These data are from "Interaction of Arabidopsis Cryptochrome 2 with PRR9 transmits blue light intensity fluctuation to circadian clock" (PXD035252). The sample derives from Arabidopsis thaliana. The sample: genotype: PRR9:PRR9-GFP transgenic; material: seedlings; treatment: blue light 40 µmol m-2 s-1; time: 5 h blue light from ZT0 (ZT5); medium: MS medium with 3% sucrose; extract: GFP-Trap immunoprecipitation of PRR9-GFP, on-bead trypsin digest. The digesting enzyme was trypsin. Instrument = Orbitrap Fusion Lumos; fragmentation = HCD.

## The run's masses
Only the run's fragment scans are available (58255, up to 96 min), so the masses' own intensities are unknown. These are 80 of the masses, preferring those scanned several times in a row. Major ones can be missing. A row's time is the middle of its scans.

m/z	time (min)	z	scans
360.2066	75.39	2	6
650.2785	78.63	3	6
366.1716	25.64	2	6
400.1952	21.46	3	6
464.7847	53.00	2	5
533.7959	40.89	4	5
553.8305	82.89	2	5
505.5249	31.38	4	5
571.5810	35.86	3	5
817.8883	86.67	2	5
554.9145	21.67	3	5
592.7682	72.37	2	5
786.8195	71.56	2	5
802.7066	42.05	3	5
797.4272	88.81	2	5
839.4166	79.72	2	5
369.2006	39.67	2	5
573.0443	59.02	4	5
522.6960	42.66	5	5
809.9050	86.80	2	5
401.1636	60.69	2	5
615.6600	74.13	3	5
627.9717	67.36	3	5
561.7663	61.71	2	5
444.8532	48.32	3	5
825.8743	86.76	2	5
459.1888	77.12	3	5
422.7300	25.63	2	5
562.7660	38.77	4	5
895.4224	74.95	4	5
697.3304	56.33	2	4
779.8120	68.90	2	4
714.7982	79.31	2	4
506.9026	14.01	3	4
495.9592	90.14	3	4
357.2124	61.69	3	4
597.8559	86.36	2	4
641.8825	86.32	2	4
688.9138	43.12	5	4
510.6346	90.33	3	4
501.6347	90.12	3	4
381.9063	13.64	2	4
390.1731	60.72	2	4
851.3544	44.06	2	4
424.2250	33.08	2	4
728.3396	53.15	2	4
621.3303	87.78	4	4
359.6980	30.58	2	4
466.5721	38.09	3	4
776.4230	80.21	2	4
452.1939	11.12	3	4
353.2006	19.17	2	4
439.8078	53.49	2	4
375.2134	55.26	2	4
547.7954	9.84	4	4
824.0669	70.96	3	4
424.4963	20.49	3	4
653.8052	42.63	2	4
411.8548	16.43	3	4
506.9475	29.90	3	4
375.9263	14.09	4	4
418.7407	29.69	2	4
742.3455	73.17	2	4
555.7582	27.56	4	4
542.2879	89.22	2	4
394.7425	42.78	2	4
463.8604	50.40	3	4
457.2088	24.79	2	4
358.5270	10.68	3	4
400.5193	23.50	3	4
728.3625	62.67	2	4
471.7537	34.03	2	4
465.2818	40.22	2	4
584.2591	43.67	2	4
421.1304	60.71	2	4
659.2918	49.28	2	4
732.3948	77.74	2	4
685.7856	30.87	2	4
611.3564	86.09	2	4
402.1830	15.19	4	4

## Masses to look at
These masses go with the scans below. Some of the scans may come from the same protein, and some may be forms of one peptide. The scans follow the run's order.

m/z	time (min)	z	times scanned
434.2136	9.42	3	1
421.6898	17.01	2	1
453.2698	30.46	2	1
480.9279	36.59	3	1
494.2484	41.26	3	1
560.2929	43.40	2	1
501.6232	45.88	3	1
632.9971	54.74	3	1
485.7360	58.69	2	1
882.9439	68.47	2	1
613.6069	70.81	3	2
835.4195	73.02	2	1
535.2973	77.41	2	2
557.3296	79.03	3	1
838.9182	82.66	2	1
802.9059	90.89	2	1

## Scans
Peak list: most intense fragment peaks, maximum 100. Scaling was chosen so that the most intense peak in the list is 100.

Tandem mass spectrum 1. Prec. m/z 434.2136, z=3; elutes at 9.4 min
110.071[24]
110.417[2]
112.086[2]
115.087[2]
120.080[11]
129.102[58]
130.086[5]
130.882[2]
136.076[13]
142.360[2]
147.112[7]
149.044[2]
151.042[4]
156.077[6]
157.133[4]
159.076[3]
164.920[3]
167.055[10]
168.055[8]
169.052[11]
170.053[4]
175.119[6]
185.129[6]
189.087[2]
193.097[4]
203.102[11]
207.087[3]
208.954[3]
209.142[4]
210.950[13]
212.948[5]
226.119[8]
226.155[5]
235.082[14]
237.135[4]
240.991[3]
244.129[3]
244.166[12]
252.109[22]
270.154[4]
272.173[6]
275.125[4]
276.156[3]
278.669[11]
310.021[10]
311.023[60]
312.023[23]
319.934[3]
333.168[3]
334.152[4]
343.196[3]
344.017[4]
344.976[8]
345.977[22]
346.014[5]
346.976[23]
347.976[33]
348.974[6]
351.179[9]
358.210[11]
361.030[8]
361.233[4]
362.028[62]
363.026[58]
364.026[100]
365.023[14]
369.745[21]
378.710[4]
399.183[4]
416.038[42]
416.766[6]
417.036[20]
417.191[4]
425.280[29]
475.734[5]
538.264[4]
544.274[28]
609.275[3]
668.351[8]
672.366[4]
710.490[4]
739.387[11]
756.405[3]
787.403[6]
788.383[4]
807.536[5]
Plausible peptides:
- NHVYDKGEGGPK (99%)
From: hypothetical protein (AT9943_LOCUS4530, A0A7G2E270)
Interpreted peaks:
147.112 y1
244.166 y2
358.210 y4
244.129 y5^2+
544.274 y6
672.366 y7
787.403 y8
475.734 y9^2+
252.109 b2
351.179 b3
129.102 y1-H2O
130.086 y1-NH3
226.155 y2-H2O
235.082 b2-NH3
333.168 b3-H2O
334.152 b3-NH3
399.183 b7-NH3^2+
110.071 immonium H
136.076 immonium Y

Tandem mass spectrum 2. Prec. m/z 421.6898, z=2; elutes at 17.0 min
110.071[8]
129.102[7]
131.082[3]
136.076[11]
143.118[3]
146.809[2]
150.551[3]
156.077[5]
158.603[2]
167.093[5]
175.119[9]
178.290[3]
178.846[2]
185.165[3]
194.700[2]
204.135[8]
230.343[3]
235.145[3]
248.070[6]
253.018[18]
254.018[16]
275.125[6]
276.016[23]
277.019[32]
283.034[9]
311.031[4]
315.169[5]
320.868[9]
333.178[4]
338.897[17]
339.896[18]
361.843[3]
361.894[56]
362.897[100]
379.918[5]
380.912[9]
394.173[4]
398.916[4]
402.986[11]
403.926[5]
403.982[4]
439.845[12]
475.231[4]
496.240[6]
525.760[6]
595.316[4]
Plausible peptides:
- SC(cam)VYEGK (90%)
From: Beta-D-xylosidase 1 (BXL1, Q9FGY1)
Interpreted peaks:
204.135 y2
333.178 y3
496.240 y4
595.316 y5
248.070 b2
129.102 y1-H2O
315.169 y3-H2O
136.076 immonium Y

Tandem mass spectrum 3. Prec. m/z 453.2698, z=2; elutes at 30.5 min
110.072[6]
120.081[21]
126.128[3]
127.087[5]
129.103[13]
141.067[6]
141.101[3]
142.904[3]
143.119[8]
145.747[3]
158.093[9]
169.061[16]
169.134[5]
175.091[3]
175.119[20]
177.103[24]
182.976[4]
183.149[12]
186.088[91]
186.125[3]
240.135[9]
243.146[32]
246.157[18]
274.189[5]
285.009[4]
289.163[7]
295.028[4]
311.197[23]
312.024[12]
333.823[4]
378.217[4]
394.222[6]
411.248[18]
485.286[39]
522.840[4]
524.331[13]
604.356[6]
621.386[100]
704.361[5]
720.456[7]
Plausible peptides:
- ANVPIHVR (99%)
From: Beta-D-xylosidase 1 (BXL1, Q9FGY1)
Interpreted peaks:
175.119 y1
274.189 y2
411.248 y3
524.331 y4
621.386 y5
311.197 y5^2+
720.456 y6
186.088 b2
394.222 y3-NH3
604.356 y5-NH3
169.061 b2-NH3
158.093 a2
110.072 immonium H

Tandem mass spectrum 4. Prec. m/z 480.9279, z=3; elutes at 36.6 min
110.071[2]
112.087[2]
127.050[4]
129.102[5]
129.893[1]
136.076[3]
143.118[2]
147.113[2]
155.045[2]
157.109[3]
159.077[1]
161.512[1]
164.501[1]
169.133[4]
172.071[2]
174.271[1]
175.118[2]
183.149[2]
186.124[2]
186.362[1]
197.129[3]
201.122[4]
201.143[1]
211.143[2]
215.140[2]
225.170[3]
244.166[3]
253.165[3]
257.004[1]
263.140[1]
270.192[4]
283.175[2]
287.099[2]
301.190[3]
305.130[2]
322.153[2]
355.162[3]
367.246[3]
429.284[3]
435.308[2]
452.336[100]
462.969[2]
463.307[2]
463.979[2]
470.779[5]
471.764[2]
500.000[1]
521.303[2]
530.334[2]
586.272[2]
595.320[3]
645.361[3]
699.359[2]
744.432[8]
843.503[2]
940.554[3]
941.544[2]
Plausible peptides:
- GNDITPVVDTPGKK (99%)
From: polynucleotide adenylyltransferase (Q9FHZ9)
Interpreted peaks:
147.113 y1
429.284 y4
530.334 y5
645.361 y6
744.432 y7
843.503 y8
940.554 y9
470.779 y9^2+
521.303 y10^2+
172.071 b2
287.099 b3
129.102 y1-H2O
155.045 b2-NH3

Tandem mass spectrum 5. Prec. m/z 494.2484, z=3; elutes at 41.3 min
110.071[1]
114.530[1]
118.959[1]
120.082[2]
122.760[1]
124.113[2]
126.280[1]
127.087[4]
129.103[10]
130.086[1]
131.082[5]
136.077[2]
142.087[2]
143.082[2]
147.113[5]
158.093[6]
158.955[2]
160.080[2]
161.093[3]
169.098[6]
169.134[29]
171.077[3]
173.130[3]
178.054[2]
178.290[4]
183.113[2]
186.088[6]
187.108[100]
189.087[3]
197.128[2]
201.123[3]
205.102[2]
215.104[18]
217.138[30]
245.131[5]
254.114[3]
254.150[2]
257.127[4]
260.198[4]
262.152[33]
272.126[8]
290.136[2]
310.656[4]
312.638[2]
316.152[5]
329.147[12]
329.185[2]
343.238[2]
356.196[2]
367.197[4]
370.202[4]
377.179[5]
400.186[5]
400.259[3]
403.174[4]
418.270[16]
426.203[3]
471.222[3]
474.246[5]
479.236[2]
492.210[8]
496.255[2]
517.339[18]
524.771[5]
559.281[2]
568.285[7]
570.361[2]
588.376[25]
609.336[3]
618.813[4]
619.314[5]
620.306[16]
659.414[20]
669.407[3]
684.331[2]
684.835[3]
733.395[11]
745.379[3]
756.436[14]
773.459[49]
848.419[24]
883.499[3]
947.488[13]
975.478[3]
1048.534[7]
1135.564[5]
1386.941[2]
Plausible peptides:
- IMTSTVDIKDDSR (99%)
From: a variant or close relative of Uncharacterized protein At2g34160 (At2g34160, O22969)
Interpreted peaks:
262.152 y2
377.179 y3
492.210 y4
620.306 y5
310.656 y5^2+
733.395 y6
367.197 y6^2+
848.419 y7
947.488 y8
474.246 y8^2+
1048.534 y9
524.771 y9^2+
1135.564 y10
568.285 y10^2+
618.813 y11^2+
684.331 y12^2+
245.131 b2
158.093 y1-NH3
559.281 y10-H2O^2+
217.138 a2
272.126 int(TST-H2O)
290.136 int(TST)
316.152 int(TVD)
619.314 y11^2+ isotope
684.835 y12^2+ isotope
Probably co-isolated: DVNAAVGTIK (2+), giving y1 147.113, b2 215.104, y2 260.198, b3 329.147, b4 400.186, y4 418.270, b5 471.222, y5 517.339, y6 588.376, y7 659.414, y8 773.459

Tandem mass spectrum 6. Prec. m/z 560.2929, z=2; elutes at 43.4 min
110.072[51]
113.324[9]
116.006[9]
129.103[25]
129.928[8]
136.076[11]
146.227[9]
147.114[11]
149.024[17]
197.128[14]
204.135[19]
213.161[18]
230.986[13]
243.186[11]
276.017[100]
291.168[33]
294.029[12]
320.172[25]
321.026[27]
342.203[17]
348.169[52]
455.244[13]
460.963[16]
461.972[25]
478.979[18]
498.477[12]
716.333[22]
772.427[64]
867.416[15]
Plausible peptides:
- (pyro)-QVHPDVGISGK (99%)
From: Histone H2B.4 (At2g37470, Q9ZUS0)
Interpreted peaks:
147.114 y1
204.135 y2
291.168 y3
772.427 y8
455.244 y9^2+
348.169 b3
716.333 b7
129.103 y1-H2O
320.172 a3
110.072 immonium H

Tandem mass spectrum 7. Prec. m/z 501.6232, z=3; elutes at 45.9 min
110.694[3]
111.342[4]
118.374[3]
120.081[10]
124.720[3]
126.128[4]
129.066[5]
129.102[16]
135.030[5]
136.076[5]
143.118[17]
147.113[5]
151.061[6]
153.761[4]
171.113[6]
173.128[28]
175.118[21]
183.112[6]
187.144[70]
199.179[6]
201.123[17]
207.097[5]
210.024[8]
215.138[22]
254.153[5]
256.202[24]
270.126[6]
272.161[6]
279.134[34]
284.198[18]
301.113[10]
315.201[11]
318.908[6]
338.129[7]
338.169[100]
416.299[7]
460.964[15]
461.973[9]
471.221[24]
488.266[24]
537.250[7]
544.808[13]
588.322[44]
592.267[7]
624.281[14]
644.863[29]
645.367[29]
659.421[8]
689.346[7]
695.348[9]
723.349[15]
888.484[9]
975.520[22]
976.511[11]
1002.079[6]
Plausible peptides:
- TLISISNDKDLKR (99%)
From: hypothetical protein (At3g05850, A0A384KT86)
Interpreted peaks:
175.118 y1
416.299 y3
659.421 y5
888.484 y7
975.520 y8
488.266 y8^2+
544.808 y9^2+
588.322 y10^2+
644.863 y11^2+
215.138 b2
187.144 a2
645.367 y11^2+ isotope

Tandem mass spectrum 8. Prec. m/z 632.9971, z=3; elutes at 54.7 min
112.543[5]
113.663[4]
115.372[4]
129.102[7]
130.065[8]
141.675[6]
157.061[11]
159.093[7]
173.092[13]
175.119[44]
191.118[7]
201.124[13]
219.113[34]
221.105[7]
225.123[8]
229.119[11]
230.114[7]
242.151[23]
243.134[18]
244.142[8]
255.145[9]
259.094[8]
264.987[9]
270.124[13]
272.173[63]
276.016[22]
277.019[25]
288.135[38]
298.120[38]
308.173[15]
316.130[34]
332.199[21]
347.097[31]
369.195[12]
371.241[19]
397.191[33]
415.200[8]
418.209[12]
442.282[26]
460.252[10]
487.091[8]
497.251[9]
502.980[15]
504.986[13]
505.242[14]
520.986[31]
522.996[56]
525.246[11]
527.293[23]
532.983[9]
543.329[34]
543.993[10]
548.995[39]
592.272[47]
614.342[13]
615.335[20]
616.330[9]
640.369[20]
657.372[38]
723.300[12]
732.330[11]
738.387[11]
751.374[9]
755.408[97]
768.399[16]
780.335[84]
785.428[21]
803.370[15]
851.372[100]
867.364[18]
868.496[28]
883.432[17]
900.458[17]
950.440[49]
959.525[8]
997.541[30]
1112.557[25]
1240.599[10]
Plausible peptides:
- LRQEIDLEDQNTAVPR (98%)
From: hypothetical protein (AT9943_LOCUS4530, A0A7G2E270)
Interpreted peaks:
175.119 y1
272.173 y2
371.241 y3
442.282 y4
543.329 y5
657.372 y6
785.428 y7
900.458 y8
527.293 b4
640.369 b5
755.408 b6
868.496 b7
997.541 b8
1112.557 b9
1240.599 b10
255.145 y2-NH3
768.399 y7-NH3
883.432 y8-NH3
191.118 b3-NH3^2+
738.387 b6-NH3
369.195 b6-H2O^2+

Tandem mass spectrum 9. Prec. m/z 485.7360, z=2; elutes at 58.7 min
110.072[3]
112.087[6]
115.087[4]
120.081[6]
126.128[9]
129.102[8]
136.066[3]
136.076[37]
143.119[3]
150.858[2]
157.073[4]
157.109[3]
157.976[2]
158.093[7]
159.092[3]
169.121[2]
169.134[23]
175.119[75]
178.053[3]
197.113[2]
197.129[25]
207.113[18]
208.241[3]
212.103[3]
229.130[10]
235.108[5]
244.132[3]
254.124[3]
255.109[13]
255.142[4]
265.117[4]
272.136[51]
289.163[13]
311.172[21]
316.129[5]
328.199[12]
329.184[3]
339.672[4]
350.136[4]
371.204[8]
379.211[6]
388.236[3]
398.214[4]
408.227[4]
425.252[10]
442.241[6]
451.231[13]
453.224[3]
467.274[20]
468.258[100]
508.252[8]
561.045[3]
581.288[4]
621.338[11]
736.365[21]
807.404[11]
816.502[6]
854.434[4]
Plausible peptides:
- YADIEFGR (99%)
From: Alpha,alpha-trehalose-phosphate synthase [UDP-forming] 1 (TPS1, Q9SYM4)
Interpreted peaks:
175.119 y1
379.211 y3
508.252 y4
621.338 y5
311.172 y5^2+
736.365 y6
807.404 y7
235.108 b2
350.136 b3
157.109 y1-H2O
158.093 y1-NH3
207.113 a2
112.087 immonium R-NH3
120.081 immonium F
136.076 immonium Y

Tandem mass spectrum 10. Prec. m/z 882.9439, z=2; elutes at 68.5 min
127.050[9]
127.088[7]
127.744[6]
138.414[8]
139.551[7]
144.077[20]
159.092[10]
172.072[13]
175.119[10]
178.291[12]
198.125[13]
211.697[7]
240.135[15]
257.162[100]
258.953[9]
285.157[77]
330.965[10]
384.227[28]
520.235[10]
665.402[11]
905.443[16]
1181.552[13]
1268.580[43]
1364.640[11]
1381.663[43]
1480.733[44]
Plausible peptides:
- (cam)-NIVISFEEQKEESR (85%)
From: Small ribosomal subunit protein uS15c (rps15, P56805)
Interpreted peaks:
175.119 y1
520.235 y4
905.443 y7
1181.552 y9
1268.580 y10
1381.663 y11
1480.733 y12
172.072 b1
285.157 b2
384.227 b3
1364.640 y11-NH3
144.077 a1
257.162 a2

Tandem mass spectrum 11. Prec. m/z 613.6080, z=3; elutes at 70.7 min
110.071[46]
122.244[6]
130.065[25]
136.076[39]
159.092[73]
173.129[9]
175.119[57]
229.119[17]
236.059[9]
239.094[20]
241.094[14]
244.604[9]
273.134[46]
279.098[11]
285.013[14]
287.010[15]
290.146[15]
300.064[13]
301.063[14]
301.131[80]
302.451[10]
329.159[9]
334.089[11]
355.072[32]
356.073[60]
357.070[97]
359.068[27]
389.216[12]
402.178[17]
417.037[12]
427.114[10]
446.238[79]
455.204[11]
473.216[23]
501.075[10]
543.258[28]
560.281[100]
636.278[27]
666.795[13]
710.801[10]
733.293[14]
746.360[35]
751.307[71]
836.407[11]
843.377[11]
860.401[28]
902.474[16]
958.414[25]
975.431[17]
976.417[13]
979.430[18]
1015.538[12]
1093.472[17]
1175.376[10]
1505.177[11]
Plausible peptides:
- HYTAYDLDNWNGVDR (99%)
From: Beta-D-xylosidase 1 (BXL1, Q9FGY1)
Interpreted peaks:
175.119 y1
290.146 y2
389.216 y3
446.238 y4
560.281 y5
746.360 y6
860.401 y7
975.431 y8
301.131 b2
402.178 b3
473.216 b4
636.278 b5
751.307 b6
1093.472 b9
543.258 y5-NH3
843.377 y7-NH3
958.414 y8-NH3
455.204 b4-H2O
733.293 b6-H2O
273.134 a2
229.119 int(DL)
279.098 int(YD)
110.071 immonium H
136.076 immonium Y
159.092 immonium W

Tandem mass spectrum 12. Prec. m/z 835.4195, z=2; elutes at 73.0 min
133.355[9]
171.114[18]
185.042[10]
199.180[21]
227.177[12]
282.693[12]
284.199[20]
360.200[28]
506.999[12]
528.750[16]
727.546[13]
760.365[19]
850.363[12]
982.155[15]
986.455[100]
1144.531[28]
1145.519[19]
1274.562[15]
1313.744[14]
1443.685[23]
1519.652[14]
Plausible peptides:
- ILGLEGTPEGVEDQGR (90%)
From: Alpha,alpha-trehalose-phosphate synthase [UDP-forming] 1 (TPS1, Q9SYM4)
Interpreted peaks:
360.200 y3
760.365 y7
986.455 y9
1144.531 y11
1443.685 y14
227.177 b2
284.199 b3
199.180 a2
171.114 int(LG)

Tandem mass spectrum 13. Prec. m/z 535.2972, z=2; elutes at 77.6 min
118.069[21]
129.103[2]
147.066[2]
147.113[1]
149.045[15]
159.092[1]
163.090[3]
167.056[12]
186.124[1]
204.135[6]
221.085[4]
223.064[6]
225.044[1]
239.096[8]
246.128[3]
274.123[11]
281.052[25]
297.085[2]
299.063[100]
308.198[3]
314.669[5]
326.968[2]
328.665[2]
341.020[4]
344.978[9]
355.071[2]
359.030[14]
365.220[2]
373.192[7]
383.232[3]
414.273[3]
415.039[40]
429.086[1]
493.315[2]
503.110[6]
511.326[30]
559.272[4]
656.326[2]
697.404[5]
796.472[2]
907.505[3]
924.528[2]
Plausible peptides:
- WSVWHKVK (80%)
From: Phospholipase D beta 1 (PLDBETA1, P93733), if the peptide is right
Interpreted peaks:
147.113 y1
511.326 y4
697.404 y5
796.472 y6
274.123 b2
373.192 b3
559.272 b4
129.103 y1-H2O
246.128 a2
159.092 immonium W

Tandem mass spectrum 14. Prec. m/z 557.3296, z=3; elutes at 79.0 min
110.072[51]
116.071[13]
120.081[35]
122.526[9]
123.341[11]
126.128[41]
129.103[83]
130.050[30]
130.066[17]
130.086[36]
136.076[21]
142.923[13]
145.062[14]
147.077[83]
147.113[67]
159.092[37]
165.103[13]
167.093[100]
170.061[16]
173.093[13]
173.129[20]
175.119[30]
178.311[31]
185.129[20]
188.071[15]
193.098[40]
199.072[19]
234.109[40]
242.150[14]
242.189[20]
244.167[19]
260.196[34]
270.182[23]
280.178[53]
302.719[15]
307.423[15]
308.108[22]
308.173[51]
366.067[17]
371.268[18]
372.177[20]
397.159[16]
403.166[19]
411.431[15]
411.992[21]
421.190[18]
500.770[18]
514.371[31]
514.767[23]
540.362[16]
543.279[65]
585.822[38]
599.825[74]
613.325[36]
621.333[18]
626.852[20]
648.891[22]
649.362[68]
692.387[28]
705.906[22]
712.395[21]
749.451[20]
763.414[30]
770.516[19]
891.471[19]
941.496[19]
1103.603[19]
Plausible peptides:
- H(cam)LALEAAHQGIVLLK (35%)
- (cam)-HLALEAAHQGIVLLK (35%)
These differ only in where the modification sits.
From: Beta-D-xylosidase 1 (BXL1, Q9FGY1), if the peptide is right
Interpreted peaks (best match):
147.113 y1
260.196 y2
770.516 y7
308.173 b2
621.333 b5
763.414 b7
514.767 b9^2+
543.279 b10^2+
599.825 b11^2+
649.362 b12^2+
705.906 b13^2+
129.103 y1-H2O
130.086 y1-NH3
242.189 y2-H2O
167.093 a1
280.178 a2
270.182 int(GIV)
110.072 immonium H

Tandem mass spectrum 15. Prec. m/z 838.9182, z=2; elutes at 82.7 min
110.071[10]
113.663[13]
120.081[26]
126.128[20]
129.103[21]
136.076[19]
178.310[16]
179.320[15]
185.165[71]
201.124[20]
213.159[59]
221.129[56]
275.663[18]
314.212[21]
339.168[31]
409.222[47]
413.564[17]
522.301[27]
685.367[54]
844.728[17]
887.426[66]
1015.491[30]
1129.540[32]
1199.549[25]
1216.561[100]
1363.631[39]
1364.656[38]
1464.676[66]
Plausible peptides:
- IVTFSNQSDYISFR (99%)
From: hypothetical protein (AT9943_LOCUS4530, A0A7G2E270)
Interpreted peaks:
409.222 y3
522.301 y4
685.367 y5
887.426 y7
1015.491 y8
1129.540 y9
1216.561 y10
1363.631 y11
1464.676 y12
213.159 b2
314.212 b3
1199.549 y10-NH3
185.165 a2
201.124 int(VT)
120.081 immonium F
136.076 immonium Y

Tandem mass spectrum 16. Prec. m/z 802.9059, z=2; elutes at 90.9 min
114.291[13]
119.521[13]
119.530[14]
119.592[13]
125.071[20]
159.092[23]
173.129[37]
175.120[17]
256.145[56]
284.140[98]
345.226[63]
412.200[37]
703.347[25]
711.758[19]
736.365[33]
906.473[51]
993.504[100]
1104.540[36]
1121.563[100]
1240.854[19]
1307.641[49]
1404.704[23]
Plausible peptides:
- SLPWQSGLFEDGLR (99%)
From: THO complex subunit 4D (ALY4, Q6NQ72)
Interpreted peaks:
175.120 y1
345.226 y3
736.365 y6
906.473 y8
993.504 y9
1121.563 y10
1307.641 y11
1404.704 y12
1104.540 y10-NH3
173.129 a2
256.145 int(PW-CO)
284.140 int(PW)
412.200 int(PWQ)
159.092 immonium W

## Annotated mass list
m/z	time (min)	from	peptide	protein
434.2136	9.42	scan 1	NHVYDKGEGGPK	hypothetical protein (A0A7G2E270)
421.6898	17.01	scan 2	SC(cam)VYEGK	BXL1
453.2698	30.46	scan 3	ANVPIHVR	BXL1
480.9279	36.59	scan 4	GNDITPVVDTPGKK	polynucleotide adenylyltransferase (Q9FHZ9)
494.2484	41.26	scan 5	IMTSTVDIKDDSR	a variant or close relative of At2g34160
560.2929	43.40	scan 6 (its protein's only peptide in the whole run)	(pyro)-QVHPDVGISGK	At2g37470 (rests on one peptide)
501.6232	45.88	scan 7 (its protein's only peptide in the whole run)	TLISISNDKDLKR	hypothetical protein (A0A384KT86) (rests on one peptide)
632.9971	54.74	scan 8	LRQEIDLEDQNTAVPR	hypothetical protein (A0A7G2E270)
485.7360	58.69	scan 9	YADIEFGR	TPS1
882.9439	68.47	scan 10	(cam)-NIVISFEEQKEESR	rps15
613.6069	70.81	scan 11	HYTAYDLDNWNGVDR	BXL1
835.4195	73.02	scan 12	ILGLEGTPEGVEDQGR	TPS1
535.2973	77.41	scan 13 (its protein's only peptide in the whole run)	WSVWHKVK (uncertain)	PLDBETA1, if the peptide is right (rests on one peptide)
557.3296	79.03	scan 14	H(cam)LALEAAHQGIVLLK (only a guess)	BXL1, if the peptide is right
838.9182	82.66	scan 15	IVTFSNQSDYISFR	hypothetical protein (A0A7G2E270)
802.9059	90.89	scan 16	SLPWQSGLFEDGLR	ALY4

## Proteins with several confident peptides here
- Scans 1, 8 and 15: 3 peptides of hypothetical protein (AT9943_LOCUS4530, A0A7G2E270). These scans cover residues 53-68 and 227-252 of its 301 residues.
- Scans 2, 3 and 11: 3 peptides of Beta-D-xylosidase 1 (BXL1, Q9FGY1). These scans cover residues 52-59, 214-228 and 250-256 of its 774 residues. Scan 14 may belong here too.
- Scans 9 and 12: 2 peptides of Alpha,alpha-trehalose-phosphate synthase [UDP-forming] 1 (TPS1, Q9SYM4). These scans cover residues 307-322 and 722-729 of its 942 residues.